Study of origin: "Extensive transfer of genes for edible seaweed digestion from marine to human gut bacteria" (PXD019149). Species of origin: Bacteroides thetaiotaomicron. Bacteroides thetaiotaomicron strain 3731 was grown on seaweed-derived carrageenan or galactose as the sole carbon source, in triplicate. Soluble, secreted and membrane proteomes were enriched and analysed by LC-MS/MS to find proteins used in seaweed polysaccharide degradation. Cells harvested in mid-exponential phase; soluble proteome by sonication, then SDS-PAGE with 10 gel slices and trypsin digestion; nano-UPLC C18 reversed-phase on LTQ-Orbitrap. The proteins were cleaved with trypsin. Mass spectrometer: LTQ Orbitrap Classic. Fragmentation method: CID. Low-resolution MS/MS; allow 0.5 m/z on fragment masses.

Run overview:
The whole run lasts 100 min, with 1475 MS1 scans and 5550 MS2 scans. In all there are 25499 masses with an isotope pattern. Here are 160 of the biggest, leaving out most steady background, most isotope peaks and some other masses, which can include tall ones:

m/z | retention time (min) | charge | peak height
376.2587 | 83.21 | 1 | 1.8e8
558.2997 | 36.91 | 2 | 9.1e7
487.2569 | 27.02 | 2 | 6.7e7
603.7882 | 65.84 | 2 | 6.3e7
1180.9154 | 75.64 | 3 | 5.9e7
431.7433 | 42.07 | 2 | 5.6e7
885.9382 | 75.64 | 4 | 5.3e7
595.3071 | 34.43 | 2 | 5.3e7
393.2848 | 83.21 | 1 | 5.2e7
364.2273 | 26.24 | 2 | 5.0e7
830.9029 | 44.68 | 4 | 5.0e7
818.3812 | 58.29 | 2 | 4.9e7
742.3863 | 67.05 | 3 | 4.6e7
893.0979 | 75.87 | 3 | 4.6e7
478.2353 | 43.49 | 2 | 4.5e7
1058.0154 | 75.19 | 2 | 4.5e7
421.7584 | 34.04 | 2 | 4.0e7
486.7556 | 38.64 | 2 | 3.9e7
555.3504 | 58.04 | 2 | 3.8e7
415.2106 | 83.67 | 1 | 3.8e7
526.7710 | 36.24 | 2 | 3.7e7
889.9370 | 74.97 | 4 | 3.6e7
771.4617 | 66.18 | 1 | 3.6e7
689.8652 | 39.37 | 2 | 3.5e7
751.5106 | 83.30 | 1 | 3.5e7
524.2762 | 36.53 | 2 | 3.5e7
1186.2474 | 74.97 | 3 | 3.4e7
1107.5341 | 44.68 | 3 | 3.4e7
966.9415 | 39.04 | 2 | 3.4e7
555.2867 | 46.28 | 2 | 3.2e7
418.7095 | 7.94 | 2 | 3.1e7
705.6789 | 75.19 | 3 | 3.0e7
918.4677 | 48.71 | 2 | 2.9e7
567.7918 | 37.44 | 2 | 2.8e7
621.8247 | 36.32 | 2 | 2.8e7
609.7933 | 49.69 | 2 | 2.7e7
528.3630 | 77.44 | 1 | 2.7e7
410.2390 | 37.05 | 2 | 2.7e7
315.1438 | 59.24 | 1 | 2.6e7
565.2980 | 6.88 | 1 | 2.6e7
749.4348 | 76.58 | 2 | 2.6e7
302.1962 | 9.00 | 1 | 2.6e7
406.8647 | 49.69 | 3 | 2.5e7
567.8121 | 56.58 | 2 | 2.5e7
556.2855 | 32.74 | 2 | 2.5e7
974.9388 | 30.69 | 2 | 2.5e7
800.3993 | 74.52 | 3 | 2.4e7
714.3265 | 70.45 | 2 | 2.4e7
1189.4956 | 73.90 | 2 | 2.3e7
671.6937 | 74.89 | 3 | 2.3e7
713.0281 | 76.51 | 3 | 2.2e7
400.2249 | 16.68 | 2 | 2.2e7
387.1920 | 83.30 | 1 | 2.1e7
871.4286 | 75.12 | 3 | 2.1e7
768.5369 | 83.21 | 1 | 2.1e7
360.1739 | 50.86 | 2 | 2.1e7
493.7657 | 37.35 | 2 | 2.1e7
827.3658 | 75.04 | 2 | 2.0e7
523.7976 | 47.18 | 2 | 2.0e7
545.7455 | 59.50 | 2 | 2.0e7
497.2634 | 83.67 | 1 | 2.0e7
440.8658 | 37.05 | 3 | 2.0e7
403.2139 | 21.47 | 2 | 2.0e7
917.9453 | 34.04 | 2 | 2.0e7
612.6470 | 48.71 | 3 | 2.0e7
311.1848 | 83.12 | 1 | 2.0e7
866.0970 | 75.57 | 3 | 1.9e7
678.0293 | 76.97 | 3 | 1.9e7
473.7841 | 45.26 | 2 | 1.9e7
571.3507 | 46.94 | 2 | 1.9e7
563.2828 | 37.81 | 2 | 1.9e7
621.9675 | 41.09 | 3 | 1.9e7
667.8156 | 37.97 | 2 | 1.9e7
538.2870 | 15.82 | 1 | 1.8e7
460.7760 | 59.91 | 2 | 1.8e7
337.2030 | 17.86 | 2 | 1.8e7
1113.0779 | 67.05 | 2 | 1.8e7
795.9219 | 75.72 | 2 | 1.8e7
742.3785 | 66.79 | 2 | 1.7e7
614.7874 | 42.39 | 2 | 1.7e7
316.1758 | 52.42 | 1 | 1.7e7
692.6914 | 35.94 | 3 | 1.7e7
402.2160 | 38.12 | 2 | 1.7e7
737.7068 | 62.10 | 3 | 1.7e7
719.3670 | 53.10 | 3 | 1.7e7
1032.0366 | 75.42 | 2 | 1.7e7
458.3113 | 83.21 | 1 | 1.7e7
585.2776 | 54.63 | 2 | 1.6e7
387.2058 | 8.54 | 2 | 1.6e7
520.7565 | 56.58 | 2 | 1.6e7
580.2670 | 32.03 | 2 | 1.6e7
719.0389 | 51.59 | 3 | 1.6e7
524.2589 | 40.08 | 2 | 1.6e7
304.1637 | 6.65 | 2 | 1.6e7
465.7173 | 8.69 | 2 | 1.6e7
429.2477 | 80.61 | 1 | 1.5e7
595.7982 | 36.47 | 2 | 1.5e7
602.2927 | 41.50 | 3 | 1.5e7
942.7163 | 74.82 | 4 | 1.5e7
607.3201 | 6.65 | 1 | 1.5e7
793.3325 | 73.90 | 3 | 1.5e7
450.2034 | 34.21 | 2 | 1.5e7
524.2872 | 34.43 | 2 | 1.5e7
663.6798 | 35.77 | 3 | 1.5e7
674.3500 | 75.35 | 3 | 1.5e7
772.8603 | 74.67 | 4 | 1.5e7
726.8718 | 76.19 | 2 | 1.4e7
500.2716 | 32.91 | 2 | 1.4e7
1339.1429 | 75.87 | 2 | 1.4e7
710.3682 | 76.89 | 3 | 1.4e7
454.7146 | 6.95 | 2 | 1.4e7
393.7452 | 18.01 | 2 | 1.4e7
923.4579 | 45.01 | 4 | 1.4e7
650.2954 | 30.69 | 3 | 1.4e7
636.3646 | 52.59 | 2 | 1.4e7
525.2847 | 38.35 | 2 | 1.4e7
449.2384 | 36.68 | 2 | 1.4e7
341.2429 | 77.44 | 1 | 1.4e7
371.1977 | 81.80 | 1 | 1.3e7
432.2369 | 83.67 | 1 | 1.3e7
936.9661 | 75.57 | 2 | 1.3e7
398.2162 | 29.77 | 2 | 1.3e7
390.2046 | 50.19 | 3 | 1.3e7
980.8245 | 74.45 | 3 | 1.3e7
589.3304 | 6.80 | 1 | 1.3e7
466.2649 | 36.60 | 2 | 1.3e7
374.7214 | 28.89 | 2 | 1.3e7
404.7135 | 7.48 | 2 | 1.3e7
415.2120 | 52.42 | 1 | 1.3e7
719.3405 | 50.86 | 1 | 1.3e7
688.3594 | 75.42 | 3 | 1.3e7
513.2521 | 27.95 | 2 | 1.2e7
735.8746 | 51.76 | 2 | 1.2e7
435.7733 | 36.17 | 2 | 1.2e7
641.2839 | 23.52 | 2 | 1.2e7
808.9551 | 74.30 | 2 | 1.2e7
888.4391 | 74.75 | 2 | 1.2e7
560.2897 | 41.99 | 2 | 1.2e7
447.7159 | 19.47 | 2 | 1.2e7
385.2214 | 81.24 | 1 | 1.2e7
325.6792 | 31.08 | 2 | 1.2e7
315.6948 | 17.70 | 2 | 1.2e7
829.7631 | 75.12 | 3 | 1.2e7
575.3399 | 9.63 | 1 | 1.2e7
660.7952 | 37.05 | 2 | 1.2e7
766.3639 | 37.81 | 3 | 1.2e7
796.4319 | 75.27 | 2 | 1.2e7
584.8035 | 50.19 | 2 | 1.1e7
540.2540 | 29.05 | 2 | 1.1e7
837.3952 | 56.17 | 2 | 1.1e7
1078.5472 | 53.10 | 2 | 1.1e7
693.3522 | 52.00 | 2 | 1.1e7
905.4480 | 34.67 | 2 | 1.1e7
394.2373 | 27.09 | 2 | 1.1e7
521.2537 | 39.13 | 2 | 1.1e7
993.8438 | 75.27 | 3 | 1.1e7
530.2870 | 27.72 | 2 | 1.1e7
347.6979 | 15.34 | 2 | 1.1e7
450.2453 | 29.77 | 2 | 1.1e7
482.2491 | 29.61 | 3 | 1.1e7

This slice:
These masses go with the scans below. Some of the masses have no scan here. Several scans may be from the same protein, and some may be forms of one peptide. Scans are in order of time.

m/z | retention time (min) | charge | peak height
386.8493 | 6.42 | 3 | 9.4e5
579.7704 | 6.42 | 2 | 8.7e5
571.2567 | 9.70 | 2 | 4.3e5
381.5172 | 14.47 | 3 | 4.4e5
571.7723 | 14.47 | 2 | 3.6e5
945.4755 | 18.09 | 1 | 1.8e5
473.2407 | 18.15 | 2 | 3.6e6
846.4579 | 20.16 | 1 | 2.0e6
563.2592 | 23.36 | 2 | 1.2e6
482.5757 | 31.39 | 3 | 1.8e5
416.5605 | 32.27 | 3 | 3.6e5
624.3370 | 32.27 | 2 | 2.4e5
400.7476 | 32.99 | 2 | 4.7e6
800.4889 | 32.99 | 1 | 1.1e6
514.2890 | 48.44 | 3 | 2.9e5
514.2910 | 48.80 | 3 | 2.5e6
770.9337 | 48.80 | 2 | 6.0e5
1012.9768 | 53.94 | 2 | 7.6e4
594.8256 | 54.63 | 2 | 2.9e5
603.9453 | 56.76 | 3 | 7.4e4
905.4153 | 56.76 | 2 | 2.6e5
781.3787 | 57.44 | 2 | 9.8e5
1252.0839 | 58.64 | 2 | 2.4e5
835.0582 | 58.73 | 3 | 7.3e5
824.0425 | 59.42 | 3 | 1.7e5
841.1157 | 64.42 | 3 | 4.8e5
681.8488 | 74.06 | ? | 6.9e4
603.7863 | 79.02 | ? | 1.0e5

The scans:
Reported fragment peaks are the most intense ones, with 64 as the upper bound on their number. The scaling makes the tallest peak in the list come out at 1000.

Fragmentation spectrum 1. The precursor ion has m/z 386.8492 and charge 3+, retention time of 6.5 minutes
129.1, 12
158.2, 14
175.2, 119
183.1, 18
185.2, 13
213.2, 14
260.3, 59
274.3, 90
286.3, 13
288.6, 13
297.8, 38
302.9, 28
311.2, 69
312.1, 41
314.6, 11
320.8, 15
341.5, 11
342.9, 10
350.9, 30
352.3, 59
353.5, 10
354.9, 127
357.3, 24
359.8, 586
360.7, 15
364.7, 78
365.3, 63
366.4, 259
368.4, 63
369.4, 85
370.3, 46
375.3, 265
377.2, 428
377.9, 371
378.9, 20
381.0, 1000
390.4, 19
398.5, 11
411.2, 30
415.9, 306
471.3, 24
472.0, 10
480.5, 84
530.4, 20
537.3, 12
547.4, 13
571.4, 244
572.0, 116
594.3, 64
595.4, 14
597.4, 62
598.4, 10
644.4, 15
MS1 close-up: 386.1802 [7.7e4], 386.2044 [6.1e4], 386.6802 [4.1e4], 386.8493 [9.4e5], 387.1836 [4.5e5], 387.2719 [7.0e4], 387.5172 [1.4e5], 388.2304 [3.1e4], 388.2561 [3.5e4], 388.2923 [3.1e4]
Putative peptide: QAEVHGM(+15.99)SQR
Probability: 0.99
Lower-ranked matches: none close
From: Indolepyruvate oxidoreductase subunit beta (DW011_03975, A0A0P0FMV7)
Interpreted peaks:
175.2,y1
274.3,b5-H2O++
297.8,y5++
311.2,b3-H2O
366.4,y6++
381.0,p-H2O+++
411.2,b4-NH3
415.9,y7++
480.5,y8++
594.3,y5
595.4,y5 isotope

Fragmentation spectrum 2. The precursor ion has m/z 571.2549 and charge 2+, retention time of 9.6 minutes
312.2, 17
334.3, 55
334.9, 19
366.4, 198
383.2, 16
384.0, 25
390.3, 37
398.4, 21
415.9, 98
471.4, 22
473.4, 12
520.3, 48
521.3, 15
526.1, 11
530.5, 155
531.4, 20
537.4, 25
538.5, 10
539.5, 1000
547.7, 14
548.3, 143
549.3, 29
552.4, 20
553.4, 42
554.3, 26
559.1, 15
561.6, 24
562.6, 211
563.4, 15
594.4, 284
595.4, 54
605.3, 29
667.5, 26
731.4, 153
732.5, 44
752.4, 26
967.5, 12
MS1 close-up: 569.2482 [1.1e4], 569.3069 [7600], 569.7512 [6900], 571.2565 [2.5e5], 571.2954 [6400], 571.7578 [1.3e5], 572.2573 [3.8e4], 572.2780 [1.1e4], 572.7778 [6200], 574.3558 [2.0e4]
Against scan 1, this peptide measures about 17.03 Da lighter. Shared peaks include that scan's y5, y6++ and y7++.
Putative peptide: (-17.03)-QAEVHGM(+15.99)SQR
Probability: 0.99
Lower-ranked matches: none close
From: Indolepyruvate oxidoreductase subunit beta (DW011_03975, A0A0P0FMV7)
Interpreted peaks:
312.2,b3
366.4,y6++
390.3,y3
415.9,y7++
537.4,y4
538.5,y4 isotope
548.3,b5
549.3,b5 isotope
562.6,p-H2O++
594.4,y5
595.4,y5 isotope
605.3,b6
731.4,y6
732.5,y6 isotope
752.4,b7
967.5,b9

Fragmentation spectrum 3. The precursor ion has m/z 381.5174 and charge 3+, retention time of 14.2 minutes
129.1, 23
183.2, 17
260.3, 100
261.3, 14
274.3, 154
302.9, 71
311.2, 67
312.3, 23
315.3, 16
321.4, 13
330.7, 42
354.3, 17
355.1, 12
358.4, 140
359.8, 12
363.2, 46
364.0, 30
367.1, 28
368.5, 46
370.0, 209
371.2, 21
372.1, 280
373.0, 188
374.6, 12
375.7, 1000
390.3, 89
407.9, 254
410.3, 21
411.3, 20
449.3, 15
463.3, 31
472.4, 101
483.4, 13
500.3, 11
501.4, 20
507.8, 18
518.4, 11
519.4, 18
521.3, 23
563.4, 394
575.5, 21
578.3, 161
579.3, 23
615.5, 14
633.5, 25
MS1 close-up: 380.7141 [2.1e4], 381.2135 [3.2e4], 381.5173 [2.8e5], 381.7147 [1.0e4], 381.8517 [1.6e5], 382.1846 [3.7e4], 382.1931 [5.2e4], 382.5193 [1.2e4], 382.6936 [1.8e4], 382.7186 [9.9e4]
Compared with scan 1, this peptide measures about 16.00 Da lighter. Moved by the same mass, divided by the ion's charge: that scan's y5 to 578.3, y6++ to 358.4, y7++ to 407.9, y8++ to 472.4.
Putative peptide: QAEVHGMSQR
Probability: 0.99
Lower-ranked matches: none close
From: Indolepyruvate oxidoreductase subunit beta (DW011_03975, A0A0P0FMV7)
Interpreted peaks:
274.3,b5-H2O++
311.2,b3-H2O
358.4,y6++
375.7,p-H2O+++
390.3,y3
407.9,y7++
410.3,b4-H2O
472.4,y8++
521.3,y4
578.3,y5
579.3,y5 isotope

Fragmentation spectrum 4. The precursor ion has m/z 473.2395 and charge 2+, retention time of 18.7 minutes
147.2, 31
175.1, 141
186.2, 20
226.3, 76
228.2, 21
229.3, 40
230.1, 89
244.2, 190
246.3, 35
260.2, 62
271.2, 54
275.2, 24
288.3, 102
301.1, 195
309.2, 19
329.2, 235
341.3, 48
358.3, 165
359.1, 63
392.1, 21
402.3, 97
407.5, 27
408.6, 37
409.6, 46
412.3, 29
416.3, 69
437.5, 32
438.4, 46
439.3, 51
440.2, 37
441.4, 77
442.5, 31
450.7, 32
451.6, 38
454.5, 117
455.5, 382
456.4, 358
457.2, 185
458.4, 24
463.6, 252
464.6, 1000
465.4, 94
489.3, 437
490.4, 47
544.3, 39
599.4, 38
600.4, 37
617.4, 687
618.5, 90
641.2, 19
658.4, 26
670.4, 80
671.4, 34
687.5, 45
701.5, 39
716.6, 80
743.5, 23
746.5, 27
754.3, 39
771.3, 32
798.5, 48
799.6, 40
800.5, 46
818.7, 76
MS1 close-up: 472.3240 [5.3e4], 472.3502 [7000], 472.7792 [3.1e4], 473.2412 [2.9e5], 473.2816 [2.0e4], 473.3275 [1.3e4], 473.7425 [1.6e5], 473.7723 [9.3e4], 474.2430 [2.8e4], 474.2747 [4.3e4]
Putative peptide: GGDVQSNLR
Probability: 0.99
Lower-ranked matches: none close
From: Indolepyruvate oxidoreductase subunit beta (DW011_03975, A0A0P0FMV7)
Interpreted peaks:
175.1,y1
230.1,b3
288.3,y2
329.2,b4
402.3,y3
416.3,y7++
439.3,b5-H2O
464.6,p-H2O++
489.3,y4
490.4,y4 isotope
544.3,b6
599.4,y5-H2O
617.4,y5
618.5,y5 isotope
658.4,b7
716.6,y6

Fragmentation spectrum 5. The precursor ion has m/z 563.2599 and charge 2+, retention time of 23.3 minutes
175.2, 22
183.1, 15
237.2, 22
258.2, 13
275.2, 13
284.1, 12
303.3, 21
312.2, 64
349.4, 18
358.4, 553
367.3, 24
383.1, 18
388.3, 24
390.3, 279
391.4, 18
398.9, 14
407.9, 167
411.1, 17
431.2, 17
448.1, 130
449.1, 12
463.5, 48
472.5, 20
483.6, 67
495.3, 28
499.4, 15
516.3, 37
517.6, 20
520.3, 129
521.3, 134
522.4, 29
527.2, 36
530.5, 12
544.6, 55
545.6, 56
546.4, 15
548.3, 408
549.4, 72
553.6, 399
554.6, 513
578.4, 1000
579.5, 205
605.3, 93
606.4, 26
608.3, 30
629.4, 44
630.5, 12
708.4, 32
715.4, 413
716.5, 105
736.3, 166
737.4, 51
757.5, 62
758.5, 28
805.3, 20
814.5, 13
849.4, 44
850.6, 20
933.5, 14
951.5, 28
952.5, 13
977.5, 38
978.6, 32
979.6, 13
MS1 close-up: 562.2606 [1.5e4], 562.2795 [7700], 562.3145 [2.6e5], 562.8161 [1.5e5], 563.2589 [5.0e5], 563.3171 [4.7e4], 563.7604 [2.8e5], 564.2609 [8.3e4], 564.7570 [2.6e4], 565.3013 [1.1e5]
Relative to scan 2, this peptide measures about 15.99 Da lighter. Recurring here: scan 2's b3, b5, b6 and y3. Shifted by that mass: that scan's b7 to 736.3, b9 to 951.5, y4 to 521.3, y5 to 578.4, y6 to 715.4.
Putative peptide: (-17.03)-QAEVHGMSQR
Probability: 0.99
Lower-ranked matches: none close
From: Indolepyruvate oxidoreductase subunit beta (DW011_03975, A0A0P0FMV7)
Interpreted peaks:
175.2,y1
303.3,y2
312.2,b3
358.4,y6++
390.3,y3
391.4,y3 isotope
407.9,y7++
520.3,a5
521.3,y4
522.4,y4 isotope
548.3,b5
549.4,b5 isotope
554.6,p-H2O++
578.4,y5
579.5,y5 isotope
605.3,b6
606.4,b6 isotope
708.4,a7
715.4,y6
716.5,y6 isotope
736.3,b7
737.4,b7 isotope
805.3,b8-H2O
951.5,b9
952.5,b9 isotope

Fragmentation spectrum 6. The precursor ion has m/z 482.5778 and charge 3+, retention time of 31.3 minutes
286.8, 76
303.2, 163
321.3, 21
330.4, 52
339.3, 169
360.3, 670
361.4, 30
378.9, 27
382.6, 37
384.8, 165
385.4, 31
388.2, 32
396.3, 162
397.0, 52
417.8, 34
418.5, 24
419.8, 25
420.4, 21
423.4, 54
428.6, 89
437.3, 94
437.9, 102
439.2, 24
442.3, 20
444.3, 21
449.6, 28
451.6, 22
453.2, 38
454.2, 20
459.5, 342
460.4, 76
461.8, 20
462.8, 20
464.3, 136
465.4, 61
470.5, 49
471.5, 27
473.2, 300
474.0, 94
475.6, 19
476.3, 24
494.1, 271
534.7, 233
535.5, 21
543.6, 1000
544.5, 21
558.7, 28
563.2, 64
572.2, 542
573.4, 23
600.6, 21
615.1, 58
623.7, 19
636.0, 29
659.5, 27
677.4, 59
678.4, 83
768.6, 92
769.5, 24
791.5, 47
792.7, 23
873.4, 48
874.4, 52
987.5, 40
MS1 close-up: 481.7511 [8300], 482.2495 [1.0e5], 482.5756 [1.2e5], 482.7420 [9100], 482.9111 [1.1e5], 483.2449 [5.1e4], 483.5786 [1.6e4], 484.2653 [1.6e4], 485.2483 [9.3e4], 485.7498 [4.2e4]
Putative peptide: DLMVLEDGVLEGR
Probability: 0.70
Lower-ranked matches: none close
From: Magnesium-transporting ATPase, P-type 1 (mgtA, A0A414HQG3), if the peptide is right
Interpreted peaks:
360.3,b3
361.4,b3 isotope
437.3,b8++
437.9,y8++
459.5,b4
460.4,b4 isotope
494.1,y9++
543.6,b10++
572.2,b5
873.4,b8
874.4,y8
987.5,y9

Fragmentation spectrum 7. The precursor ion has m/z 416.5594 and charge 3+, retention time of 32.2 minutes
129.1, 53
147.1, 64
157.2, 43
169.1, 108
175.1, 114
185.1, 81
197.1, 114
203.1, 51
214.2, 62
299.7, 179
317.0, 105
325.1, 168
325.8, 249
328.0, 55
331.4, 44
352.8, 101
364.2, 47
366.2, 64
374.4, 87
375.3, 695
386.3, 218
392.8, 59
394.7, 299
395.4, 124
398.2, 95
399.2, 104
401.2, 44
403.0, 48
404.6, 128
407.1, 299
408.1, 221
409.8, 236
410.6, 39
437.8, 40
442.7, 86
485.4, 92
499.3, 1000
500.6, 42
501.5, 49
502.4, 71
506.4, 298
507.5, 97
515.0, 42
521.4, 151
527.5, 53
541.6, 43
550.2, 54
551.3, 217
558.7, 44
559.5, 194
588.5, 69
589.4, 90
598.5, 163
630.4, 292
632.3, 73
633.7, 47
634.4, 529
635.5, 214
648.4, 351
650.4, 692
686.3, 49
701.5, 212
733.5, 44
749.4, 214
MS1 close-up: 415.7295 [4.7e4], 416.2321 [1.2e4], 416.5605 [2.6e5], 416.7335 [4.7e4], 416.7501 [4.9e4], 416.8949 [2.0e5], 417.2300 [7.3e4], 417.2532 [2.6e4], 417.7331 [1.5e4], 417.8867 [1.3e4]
Putative peptide: KGEAIVEM(+15.99)NLK
Probability: 0.99
Lower-ranked matches: none close
From: Indolepyruvate oxidoreductase subunit beta (DW011_03975, A0A0P0FMV7)
Interpreted peaks:
129.1,y1-H2O
147.1,y1
169.1,b2-NH3
299.7,b6++
325.8,y5++
364.2,b7++
374.4,y3
375.3,y6++
386.3,b4
437.8,b8++
499.3,b5
521.4,y4
551.3,b10++ or y10-H2O++
598.5,b6
632.3,y5-H2O
650.4,y5
749.4,y6

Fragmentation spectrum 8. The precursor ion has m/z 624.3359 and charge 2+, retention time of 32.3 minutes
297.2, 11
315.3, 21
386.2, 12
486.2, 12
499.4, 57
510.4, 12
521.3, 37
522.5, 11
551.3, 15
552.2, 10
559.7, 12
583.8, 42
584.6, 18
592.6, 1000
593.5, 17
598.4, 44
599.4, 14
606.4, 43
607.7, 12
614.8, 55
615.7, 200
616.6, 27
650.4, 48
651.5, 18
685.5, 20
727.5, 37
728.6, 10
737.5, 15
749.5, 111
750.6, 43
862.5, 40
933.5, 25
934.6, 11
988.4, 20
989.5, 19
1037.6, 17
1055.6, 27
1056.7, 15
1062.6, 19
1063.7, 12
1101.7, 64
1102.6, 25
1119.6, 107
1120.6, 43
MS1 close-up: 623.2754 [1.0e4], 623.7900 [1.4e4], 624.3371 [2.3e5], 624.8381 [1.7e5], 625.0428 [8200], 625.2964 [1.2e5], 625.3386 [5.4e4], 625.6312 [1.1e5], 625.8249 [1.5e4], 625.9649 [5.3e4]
Same neutral mass as scan 7, in a different charge state and at about the same time. Shared peaks include scan 7's b5, b6, y4, y5 and y6.
Putative peptide: KGEAIVEM(+15.99)NLK
Probability: 0.99
Lower-ranked matches: none close
From: Indolepyruvate oxidoreductase subunit beta (DW011_03975, A0A0P0FMV7)
Interpreted peaks:
315.3,b3
499.4,b5
521.3,y4
522.5,y4 isotope
598.4,b6
599.4,b6 isotope
615.7,p-H2O++
650.4,y5
651.5,y5 isotope
727.5,b7
728.6,b7 isotope
749.5,y6
750.6,y6 isotope
862.5,y7
933.5,y8
934.6,y8 isotope
988.4,b9
1119.6,y10
1120.6,y10 isotope

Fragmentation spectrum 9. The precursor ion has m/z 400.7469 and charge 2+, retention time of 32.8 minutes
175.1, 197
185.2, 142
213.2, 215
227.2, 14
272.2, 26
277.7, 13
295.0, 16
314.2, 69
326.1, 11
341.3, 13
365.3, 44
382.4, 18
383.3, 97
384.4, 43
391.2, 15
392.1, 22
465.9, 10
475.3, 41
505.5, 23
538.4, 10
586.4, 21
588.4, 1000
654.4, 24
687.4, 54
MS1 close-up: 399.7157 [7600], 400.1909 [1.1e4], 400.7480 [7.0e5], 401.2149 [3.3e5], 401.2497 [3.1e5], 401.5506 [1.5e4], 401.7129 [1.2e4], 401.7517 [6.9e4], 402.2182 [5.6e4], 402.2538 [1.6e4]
Putative peptide: IVLNVDK
Probability: 0.98
Lower-ranked matches: none close
From: Indolepyruvate oxidoreductase subunit beta (DW011_03975, A0A0P0FMV7)
Interpreted peaks:
185.2,a2
213.2,b2
475.3,y4
588.4,y5
654.4,b6
687.4,y6

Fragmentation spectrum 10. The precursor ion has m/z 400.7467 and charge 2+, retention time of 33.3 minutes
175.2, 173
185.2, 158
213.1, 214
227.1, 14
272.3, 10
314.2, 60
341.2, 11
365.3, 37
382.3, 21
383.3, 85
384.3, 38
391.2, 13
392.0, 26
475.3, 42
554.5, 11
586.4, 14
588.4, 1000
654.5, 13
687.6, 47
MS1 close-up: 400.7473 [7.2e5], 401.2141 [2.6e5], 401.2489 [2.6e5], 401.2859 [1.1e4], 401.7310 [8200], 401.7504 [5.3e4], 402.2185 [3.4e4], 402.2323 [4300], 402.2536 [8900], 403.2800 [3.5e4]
Same precursor as scan 9. Shared peaks include scan 9's b2, b6, y4, y5 and y6.
Putative peptide: IVLNVDK
Probability: 0.99
Lower-ranked matches: none close
From: Indolepyruvate oxidoreductase subunit beta (DW011_03975, A0A0P0FMV7)
Interpreted peaks:
185.2,a2
213.1,b2
392.0,p-H2O++
475.3,y4
588.4,y5
654.5,b6
687.6,y6

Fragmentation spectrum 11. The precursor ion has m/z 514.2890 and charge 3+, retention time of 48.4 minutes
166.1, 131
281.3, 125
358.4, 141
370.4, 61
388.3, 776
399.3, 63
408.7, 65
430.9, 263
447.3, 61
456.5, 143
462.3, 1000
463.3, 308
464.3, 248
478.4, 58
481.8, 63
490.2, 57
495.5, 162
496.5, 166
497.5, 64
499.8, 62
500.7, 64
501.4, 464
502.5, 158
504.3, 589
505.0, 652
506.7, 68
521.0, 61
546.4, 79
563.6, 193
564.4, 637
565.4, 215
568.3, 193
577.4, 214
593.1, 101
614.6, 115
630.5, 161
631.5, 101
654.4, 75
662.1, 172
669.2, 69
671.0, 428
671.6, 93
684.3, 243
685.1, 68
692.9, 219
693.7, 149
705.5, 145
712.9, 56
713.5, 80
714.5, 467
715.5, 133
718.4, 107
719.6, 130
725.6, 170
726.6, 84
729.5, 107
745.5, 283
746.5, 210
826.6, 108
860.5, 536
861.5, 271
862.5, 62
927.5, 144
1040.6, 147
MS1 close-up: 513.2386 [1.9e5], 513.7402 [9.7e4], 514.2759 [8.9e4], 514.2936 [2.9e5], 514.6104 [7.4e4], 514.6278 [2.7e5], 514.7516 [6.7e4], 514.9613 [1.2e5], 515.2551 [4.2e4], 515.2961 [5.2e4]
Putative peptide: ISDKPIASDLIPSGK
Probability: 0.99
Lower-ranked matches: none close
From: Indolepyruvate oxidoreductase subunit beta (DW011_03975, A0A0P0FMV7)
Interpreted peaks:
370.4,y4-H2O
388.3,y4
408.7,y8++
500.7,y10++
501.4,y5
502.5,y5 isotope
521.0,b10++
577.4,b11++
614.6,y6
654.4,b6
662.1,y13-H2O++
671.0,y13++
714.5,y14++
725.6,b7
726.6,b7 isotope
729.5,y7
927.5,b9
1040.6,b10

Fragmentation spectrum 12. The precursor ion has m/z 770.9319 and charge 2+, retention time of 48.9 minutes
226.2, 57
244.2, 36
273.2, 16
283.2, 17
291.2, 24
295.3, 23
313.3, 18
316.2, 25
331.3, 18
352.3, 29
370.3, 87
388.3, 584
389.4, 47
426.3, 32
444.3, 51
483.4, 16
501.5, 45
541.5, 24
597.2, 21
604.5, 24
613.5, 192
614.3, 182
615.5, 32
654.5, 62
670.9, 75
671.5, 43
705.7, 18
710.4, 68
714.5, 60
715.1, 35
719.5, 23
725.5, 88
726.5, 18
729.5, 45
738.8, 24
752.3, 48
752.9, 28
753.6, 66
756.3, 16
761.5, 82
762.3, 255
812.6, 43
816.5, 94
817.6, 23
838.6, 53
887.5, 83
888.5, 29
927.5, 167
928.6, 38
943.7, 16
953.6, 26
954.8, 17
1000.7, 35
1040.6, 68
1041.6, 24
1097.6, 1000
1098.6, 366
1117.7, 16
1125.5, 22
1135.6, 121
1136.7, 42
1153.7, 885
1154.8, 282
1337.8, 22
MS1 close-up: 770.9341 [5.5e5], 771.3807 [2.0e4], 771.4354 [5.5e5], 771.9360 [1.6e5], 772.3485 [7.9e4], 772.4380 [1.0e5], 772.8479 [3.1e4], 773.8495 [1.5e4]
The same neutral mass as scan 11, in a different charge state and at about the same time. The peaks in common include that scan's b7, b9, b10, y4, y5, y7, y13++ and y14++.
Putative peptide: ISDKPIASDLIPSGK
Probability: 0.99
Lower-ranked matches: none close
From: Indolepyruvate oxidoreductase subunit beta (DW011_03975, A0A0P0FMV7)
Interpreted peaks:
273.2,y3-H2O
291.2,y3
316.2,b3
370.3,y4-H2O
388.3,y4
389.4,y4 isotope
426.3,b4-H2O
444.3,b4
501.5,y5
613.5,y12++
654.5,b6
670.9,y13++
714.5,y14++
725.5,b7
726.5,b7 isotope
729.5,y7
762.3,p-H2O++
812.6,b8
816.5,y8
817.6,y8 isotope
887.5,y9
888.5,y9 isotope
927.5,b9
928.6,b9 isotope
1000.7,y10
1040.6,b10
1041.6,b10 isotope
1097.6,y11
1098.6,y11 isotope
1135.6,b11-H2O
1153.7,b11
1154.8,b11 isotope
1337.8,b13

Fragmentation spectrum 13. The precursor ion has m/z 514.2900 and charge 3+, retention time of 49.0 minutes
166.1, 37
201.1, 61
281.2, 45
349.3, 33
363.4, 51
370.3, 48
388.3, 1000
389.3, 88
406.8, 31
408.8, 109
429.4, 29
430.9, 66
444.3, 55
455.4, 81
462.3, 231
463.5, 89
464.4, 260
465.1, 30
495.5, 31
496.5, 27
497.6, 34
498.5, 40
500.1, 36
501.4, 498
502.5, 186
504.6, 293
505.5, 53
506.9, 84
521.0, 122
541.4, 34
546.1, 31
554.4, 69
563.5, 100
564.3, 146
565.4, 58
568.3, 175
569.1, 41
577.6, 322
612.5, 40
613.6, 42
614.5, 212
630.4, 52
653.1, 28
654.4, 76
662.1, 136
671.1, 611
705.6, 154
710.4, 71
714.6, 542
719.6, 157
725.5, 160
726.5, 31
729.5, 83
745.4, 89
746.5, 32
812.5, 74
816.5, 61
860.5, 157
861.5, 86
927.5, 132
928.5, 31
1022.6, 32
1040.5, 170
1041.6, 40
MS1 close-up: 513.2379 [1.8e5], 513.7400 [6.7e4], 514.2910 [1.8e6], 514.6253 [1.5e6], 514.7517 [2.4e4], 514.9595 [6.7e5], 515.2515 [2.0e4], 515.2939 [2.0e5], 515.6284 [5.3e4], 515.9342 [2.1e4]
The same neutral mass as scan 12, in a different charge state and at about the same time. Shared peaks include scan 12's b10, y4, y5, y7, y8, y12++, y13++ and y14++.
Putative peptide: ISDKPIASDLIPSGK
Probability: 0.99
Lower-ranked matches: none close
From: Indolepyruvate oxidoreductase subunit beta (DW011_03975, A0A0P0FMV7)
Interpreted peaks:
201.1,b2
363.4,b7++
370.3,y4-H2O
388.3,y4
389.3,y4 isotope
406.8,b8++
408.8,y8++
455.4,b9-H2O++
464.4,b9++
501.4,y5
502.5,y5 isotope
521.0,b10++
541.4,b5
568.3,b11-H2O++
577.6,b11++
613.6,y12++
614.5,y6
654.4,b6
662.1,y13-H2O++
671.1,y13++
705.6,y14-H2O++
714.6,y14++
725.5,b7
726.5,b7 isotope
729.5,y7
812.5,b8
816.5,y8
927.5,b9
928.5,b9 isotope
1022.6,b10-H2O
1040.5,b10
1041.6,b10 isotope

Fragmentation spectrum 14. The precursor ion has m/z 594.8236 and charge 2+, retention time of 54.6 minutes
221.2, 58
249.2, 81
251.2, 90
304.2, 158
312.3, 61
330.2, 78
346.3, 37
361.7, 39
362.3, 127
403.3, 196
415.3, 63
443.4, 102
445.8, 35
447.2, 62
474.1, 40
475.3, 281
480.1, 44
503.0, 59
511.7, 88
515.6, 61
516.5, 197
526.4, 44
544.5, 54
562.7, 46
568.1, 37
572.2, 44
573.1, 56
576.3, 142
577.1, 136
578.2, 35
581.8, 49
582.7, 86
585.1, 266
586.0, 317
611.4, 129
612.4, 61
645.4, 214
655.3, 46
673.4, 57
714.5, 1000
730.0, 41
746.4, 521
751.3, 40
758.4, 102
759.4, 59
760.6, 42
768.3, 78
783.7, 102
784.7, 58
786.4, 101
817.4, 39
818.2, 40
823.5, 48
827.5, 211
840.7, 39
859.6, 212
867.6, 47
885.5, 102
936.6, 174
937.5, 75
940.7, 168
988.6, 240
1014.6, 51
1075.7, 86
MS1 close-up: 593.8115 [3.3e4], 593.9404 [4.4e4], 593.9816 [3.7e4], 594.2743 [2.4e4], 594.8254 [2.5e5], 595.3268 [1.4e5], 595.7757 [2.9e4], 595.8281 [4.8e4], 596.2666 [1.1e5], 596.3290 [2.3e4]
Putative peptide: ISEITELVER
Probability: 0.99
Lower-ranked matches: none close
From: DUF2764 domain-containing protein (GAN91_25825, A0A6I0T823)
Interpreted peaks:
304.2,y2
312.3,b3-H2O
330.2,b3
403.3,y3
415.3,a4
443.4,b4
516.5,y4
526.4,b5-H2O
544.5,b5
586.0,p-H2O++
645.4,y5
673.4,b6
746.4,y6
786.4,b7
859.6,y7
867.6,b8-H2O
885.5,b8
988.6,y8
1014.6,b9
1075.7,y9

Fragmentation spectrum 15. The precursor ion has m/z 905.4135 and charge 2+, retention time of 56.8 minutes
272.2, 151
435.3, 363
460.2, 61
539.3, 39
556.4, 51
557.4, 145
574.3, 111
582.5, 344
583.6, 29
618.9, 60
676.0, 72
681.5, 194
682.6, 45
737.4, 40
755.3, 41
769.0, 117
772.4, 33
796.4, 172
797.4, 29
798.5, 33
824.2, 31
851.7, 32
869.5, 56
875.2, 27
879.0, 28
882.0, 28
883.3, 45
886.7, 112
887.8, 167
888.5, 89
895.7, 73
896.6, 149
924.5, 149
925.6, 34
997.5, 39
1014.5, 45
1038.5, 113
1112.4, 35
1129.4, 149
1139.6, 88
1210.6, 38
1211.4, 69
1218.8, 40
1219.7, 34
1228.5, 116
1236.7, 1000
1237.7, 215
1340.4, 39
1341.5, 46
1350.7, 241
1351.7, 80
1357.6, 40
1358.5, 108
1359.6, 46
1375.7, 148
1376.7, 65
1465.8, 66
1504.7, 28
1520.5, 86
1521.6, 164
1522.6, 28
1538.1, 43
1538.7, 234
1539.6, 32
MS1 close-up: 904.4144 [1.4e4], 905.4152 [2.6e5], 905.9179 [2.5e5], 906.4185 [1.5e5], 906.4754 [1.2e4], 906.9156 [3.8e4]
Putative peptide: WSADNPTNQDVFYPR
Probability: 0.99
Lower-ranked matches: none close
From: SusC/RagA family TonB-linked outer membrane protein (BatF92_04450, A0A679H9Y3)
Interpreted peaks:
272.2,y2
435.3,y3
460.2,b4
556.4,b5-H2O
557.4,b5-NH3
574.3,b5
582.5,y4
583.6,y4 isotope
618.9,y10++
676.0,y11++
681.5,y5
682.6,y5 isotope
755.3,b7-NH3
769.0,y13++
772.4,b7
796.4,y6
797.4,y6 isotope
869.5,b8-NH3
896.6,p-H2O++
924.5,y7
925.6,y7 isotope
997.5,b9-NH3
1014.5,b9
1038.5,y8
1112.4,b10-NH3
1129.4,b10
1139.6,y9
1210.6,b11-H2O
1218.8,y10-H2O
1228.5,b11
1236.7,y10
1237.7,y10 isotope
1350.7,y11
1351.7,y11 isotope
1357.6,b12-H2O
1375.7,b12
1376.7,b12 isotope
1465.8,y12
1521.6,b13-NH3
1522.6,b13-NH3 isotope
1538.7,b13
1539.6,b13 isotope

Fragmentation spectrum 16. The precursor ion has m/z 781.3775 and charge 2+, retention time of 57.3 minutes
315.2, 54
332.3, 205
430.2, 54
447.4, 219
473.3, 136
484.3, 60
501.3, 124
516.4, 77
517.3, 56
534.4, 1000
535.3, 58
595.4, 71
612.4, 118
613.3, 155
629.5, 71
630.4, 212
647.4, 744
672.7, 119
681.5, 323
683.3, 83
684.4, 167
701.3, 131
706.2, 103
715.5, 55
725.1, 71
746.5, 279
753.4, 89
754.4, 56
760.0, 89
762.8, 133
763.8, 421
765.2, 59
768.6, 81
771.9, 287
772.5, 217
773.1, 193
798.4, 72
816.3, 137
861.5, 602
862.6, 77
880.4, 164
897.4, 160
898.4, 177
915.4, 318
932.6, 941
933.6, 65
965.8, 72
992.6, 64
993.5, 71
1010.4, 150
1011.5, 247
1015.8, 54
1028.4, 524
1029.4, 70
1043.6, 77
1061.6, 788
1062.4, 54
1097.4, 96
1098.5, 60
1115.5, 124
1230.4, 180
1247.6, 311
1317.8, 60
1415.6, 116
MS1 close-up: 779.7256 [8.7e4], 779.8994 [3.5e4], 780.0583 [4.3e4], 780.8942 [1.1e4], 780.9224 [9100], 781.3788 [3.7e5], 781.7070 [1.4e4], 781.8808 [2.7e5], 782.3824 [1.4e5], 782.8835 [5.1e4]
Putative peptide: LSNWEADVLSDGQK
Probability: 0.99
Lower-ranked matches: none close
From: 3'-5' exonuclease domain-containing protein 2 (DW011_06945, A0A0P0FSZ7)
Interpreted peaks:
332.3,y3
430.2,y4-NH3
447.4,y4
473.3,a4
484.3,b4-NH3
501.3,b4
516.4,y5-H2O
534.4,y5
535.3,y5 isotope
612.4,b5-H2O
613.3,b5-NH3
629.5,y6-H2O
630.4,b5
647.4,y6
681.5,y12++
683.3,b6-H2O
684.4,b6-NH3
701.3,b6
725.1,y13++
746.5,y7
772.5,p-H2O++
798.4,b7-H2O
816.3,b7
861.5,y8
862.6,y8 isotope
897.4,b8-H2O
898.4,b8-NH3
915.4,b8
932.6,y9
933.6,y9 isotope
1011.5,b9-NH3
1028.4,b9
1029.4,b9 isotope
1043.6,y10-H2O
1061.6,y10
1062.4,y10 isotope
1115.5,b10
1247.6,y11
1415.6,b13

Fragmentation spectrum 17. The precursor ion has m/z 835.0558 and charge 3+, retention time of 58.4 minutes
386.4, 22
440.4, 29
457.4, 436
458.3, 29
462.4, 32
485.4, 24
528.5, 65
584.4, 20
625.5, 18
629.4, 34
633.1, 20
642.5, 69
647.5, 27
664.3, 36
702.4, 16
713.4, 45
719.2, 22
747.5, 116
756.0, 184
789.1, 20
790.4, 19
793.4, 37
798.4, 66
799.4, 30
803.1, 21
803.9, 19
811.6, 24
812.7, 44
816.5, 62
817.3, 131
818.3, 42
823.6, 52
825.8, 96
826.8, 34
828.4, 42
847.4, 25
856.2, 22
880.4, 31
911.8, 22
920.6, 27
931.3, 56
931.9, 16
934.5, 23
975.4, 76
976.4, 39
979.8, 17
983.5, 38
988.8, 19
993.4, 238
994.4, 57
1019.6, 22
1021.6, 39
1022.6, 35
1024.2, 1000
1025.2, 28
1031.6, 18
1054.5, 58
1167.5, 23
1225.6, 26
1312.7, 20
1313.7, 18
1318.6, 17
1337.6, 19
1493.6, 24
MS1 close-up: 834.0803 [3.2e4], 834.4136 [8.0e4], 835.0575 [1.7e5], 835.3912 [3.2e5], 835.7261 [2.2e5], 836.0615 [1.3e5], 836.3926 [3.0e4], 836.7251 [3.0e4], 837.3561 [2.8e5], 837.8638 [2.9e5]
Putative peptide: TGNYEVESLPVEEEVDANAPANR
Probability: 0.90
Lower-ranked matches: none close
From: 3'-5' exonuclease domain-containing protein 2 (DW011_06945, A0A0P0FSZ7)
Interpreted peaks:
440.4,y4-NH3
457.4,y4
458.3,y4 isotope
528.5,y5
642.5,y6
664.3,b6
713.4,y7
756.0,y14++
789.1,b14++
793.4,b7
812.7,y15++
828.4,y8
856.2,y16++
880.4,b8
920.6,y17++
993.4,b9
994.4,b9 isotope
1024.2,b19++
1318.6,b12

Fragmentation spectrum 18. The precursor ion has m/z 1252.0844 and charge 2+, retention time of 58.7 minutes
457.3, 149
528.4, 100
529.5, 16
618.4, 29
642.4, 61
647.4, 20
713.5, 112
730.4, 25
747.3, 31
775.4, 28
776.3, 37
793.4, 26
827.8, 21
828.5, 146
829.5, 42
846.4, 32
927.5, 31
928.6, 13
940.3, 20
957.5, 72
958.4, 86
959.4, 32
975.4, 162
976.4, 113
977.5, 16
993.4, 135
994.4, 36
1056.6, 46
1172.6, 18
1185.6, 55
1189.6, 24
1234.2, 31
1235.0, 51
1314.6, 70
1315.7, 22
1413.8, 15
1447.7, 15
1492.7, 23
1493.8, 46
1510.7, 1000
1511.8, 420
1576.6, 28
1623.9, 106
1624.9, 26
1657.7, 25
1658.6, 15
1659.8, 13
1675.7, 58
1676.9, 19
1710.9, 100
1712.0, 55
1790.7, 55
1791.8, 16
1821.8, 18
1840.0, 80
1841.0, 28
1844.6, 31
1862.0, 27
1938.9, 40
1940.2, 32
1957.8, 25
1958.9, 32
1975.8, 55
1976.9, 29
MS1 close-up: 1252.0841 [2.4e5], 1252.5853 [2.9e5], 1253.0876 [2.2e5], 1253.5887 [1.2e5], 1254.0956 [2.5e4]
Same neutral mass as scan 17, in a different charge state and at about the same time. Shared peaks include scan 17's b7, b9, y4, y5, y6, y7 and y8.
Putative peptide: TGNYEVESLPVEEEVDANAPANR
Probability: 0.99
Lower-ranked matches: none close
From: 3'-5' exonuclease domain-containing protein 2 (DW011_06945, A0A0P0FSZ7)
Interpreted peaks:
457.3,y4
528.4,y5
529.5,y5 isotope
642.4,y6
647.4,b6-NH3
713.5,y7
775.4,b7-H2O
776.3,b7-NH3
793.4,b7
828.5,y8
829.5,y8 isotope
927.5,y9
928.6,y9 isotope
975.4,b9-H2O
993.4,b9
994.4,b9 isotope
1056.6,y10
1172.6,b11-NH3
1185.6,y11
1189.6,b11
1314.6,y12
1315.7,y12 isotope
1447.7,b13
1492.7,y14-H2O
1493.8,y14-NH3
1510.7,y14
1511.8,y14 isotope
1576.6,b14
1623.9,y15
1624.9,y15 isotope
1675.7,b15
1676.9,b15 isotope
1710.9,y16
1712.0,y16 isotope
1821.8,y17-H2O
1840.0,y17
1841.0,y17 isotope
1862.0,b17
1938.9,y18
1957.8,b18-H2O
1975.8,b18
1976.9,b18 isotope

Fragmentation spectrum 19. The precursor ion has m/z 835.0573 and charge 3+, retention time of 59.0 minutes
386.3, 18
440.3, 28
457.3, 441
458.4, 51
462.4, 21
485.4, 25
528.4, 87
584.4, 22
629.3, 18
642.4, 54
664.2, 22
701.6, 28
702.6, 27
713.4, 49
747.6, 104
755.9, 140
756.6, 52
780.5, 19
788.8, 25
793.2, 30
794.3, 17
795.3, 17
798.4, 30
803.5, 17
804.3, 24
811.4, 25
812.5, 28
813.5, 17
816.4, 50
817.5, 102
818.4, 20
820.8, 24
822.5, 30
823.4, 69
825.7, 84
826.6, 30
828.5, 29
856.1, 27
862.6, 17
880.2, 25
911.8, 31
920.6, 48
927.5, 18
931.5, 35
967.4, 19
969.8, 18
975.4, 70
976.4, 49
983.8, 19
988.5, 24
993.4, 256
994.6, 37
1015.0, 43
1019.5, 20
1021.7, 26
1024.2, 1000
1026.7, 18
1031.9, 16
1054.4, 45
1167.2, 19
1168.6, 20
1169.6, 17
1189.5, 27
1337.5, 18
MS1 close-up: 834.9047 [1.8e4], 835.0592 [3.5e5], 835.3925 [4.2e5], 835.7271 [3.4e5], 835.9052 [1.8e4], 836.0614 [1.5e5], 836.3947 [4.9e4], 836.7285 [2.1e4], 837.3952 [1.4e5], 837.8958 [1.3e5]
The same neutral mass as scan 18, in a different charge state and at about the same time. Shared peaks include scan 18's b7, b9, b11, y4, y5, y6, y7 and y8.
Putative peptide: TGNYEVESLPVEEEVDANAPANR
Probability: 0.99
Lower-ranked matches: none close
From: 3'-5' exonuclease domain-containing protein 2 (DW011_06945, A0A0P0FSZ7)
Interpreted peaks:
440.3,y4-NH3
457.3,y4
458.4,y4 isotope
528.4,y5
642.4,y6
664.2,b6
713.4,y7
747.6,y14-NH3++
755.9,y14++
788.8,b14++
793.2,b7
794.3,b7 isotope
811.4,y8-NH3
812.5,y15++
828.5,y8
856.1,y16++
920.6,y17++
931.5,b17++
988.5,b18++
993.4,b9
994.6,b9 isotope
1015.0,b19-H2O++
1024.2,b19++
1189.5,b11

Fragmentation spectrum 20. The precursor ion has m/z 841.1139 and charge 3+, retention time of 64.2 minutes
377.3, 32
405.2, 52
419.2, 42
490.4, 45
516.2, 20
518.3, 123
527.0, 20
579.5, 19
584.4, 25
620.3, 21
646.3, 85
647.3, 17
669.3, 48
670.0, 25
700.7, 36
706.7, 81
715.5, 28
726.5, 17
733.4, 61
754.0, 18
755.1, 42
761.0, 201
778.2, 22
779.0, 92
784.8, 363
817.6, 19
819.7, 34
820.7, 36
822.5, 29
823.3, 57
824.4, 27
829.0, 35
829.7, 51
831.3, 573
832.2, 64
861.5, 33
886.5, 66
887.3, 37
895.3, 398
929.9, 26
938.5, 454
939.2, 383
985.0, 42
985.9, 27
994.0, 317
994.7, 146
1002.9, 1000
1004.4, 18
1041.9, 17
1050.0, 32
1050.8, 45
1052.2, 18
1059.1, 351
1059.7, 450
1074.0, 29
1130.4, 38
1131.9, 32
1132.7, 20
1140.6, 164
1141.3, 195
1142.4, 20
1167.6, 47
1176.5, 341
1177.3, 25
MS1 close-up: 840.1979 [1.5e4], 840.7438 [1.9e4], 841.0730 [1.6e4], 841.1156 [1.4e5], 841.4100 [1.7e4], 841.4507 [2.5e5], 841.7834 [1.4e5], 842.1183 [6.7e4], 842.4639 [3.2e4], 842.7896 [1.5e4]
Putative peptide: AVAYLQSQPILGIDSETRPSFTK
Probability: 0.99
Lower-ranked matches: none close
From: 3'-5' exonuclease domain-containing protein 2 (DW011_06945, A0A0P0FSZ7)
Interpreted peaks:
405.2,b4
518.3,b5
646.3,b6
647.3,b6 isotope
706.7,y19+++
715.5,b7-H2O
733.4,b7
761.0,y20+++
779.0,b15++
784.8,y21+++
831.3,y15++
861.5,b8
895.3,y16++
938.5,y17++
1002.9,y18++
1059.1,y19++
1140.6,y20++
1176.5,y21++

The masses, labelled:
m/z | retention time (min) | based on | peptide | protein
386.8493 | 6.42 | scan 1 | QAEVHGM(+15.99)SQR | Indolepyruvate oxidoreductase subunit beta (A0A0P0FMV7)
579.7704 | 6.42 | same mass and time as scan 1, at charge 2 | QAEVHGM(+15.99)SQR | Indolepyruvate oxidoreductase subunit beta (A0A0P0FMV7)
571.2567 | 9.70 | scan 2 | (-17.03)-QAEVHGM(+15.99)SQR | Indolepyruvate oxidoreductase subunit beta (A0A0P0FMV7)
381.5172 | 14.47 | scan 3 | QAEVHGMSQR | Indolepyruvate oxidoreductase subunit beta (A0A0P0FMV7)
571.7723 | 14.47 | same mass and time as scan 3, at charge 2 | QAEVHGMSQR | Indolepyruvate oxidoreductase subunit beta (A0A0P0FMV7)
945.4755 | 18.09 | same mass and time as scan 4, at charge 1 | GGDVQSNLR | Indolepyruvate oxidoreductase subunit beta (A0A0P0FMV7)
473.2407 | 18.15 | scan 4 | GGDVQSNLR | Indolepyruvate oxidoreductase subunit beta (A0A0P0FMV7)
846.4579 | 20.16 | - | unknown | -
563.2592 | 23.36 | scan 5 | (-17.03)-QAEVHGMSQR | Indolepyruvate oxidoreductase subunit beta (A0A0P0FMV7)
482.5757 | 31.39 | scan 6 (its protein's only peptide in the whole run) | DLMVLEDGVLEGR (uncertain) | mgtA, if the peptide is right (rests on one peptide)
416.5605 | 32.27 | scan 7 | KGEAIVEM(+15.99)NLK | Indolepyruvate oxidoreductase subunit beta (A0A0P0FMV7)
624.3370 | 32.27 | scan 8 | KGEAIVEM(+15.99)NLK | Indolepyruvate oxidoreductase subunit beta (A0A0P0FMV7)
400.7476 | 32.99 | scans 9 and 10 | IVLNVDK | Indolepyruvate oxidoreductase subunit beta (A0A0P0FMV7)
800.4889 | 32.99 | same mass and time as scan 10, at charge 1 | IVLNVDK | Indolepyruvate oxidoreductase subunit beta (A0A0P0FMV7)
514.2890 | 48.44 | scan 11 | ISDKPIASDLIPSGK | Indolepyruvate oxidoreductase subunit beta (A0A0P0FMV7)
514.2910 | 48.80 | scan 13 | ISDKPIASDLIPSGK | Indolepyruvate oxidoreductase subunit beta (A0A0P0FMV7)
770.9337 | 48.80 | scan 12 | ISDKPIASDLIPSGK | Indolepyruvate oxidoreductase subunit beta (A0A0P0FMV7)
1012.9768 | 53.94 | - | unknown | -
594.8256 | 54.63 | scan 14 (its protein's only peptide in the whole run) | ISEITELVER | DUF2764 domain-containing protein (A0A6I0T823) (rests on one peptide)
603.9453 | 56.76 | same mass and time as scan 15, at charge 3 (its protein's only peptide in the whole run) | WSADNPTNQDVFYPR | SusC/RagA family TonB-linked outer membrane protein (A0A679H9Y3) (rests on one peptide)
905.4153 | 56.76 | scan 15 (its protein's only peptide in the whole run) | WSADNPTNQDVFYPR | SusC/RagA family TonB-linked outer membrane protein (A0A679H9Y3) (rests on one peptide)
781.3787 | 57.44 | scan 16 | LSNWEADVLSDGQK | 3'-5' exonuclease domain-containing protein 2 (A0A0P0FSZ7)
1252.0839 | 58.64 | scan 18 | TGNYEVESLPVEEEVDANAPANR | 3'-5' exonuclease domain-containing protein 2 (A0A0P0FSZ7)
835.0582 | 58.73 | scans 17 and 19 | TGNYEVESLPVEEEVDANAPANR | 3'-5' exonuclease domain-containing protein 2 (A0A0P0FSZ7)
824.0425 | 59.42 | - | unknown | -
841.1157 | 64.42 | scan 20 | AVAYLQSQPILGIDSETRPSFTK | 3'-5' exonuclease domain-containing protein 2 (A0A0P0FSZ7)
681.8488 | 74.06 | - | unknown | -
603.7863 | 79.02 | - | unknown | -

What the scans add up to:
- Scans 1, 2, 3, 4, 5, 7, 8, 9, 10, 11, 12 and 13: 5 peptides of Indolepyruvate oxidoreductase subunit beta (DW011_03975, A0A0P0FMV7). These scans cover residues 35-68, 123-129 and 170-180 of its 194 residues.
- Scans 16, 17, 18, 19 and 20: 3 peptides of 3'-5' exonuclease domain-containing protein 2 (DW011_06945, A0A0P0FSZ7). These scans cover residues 36-58, 158-171 and 194-216 of its 216 residues.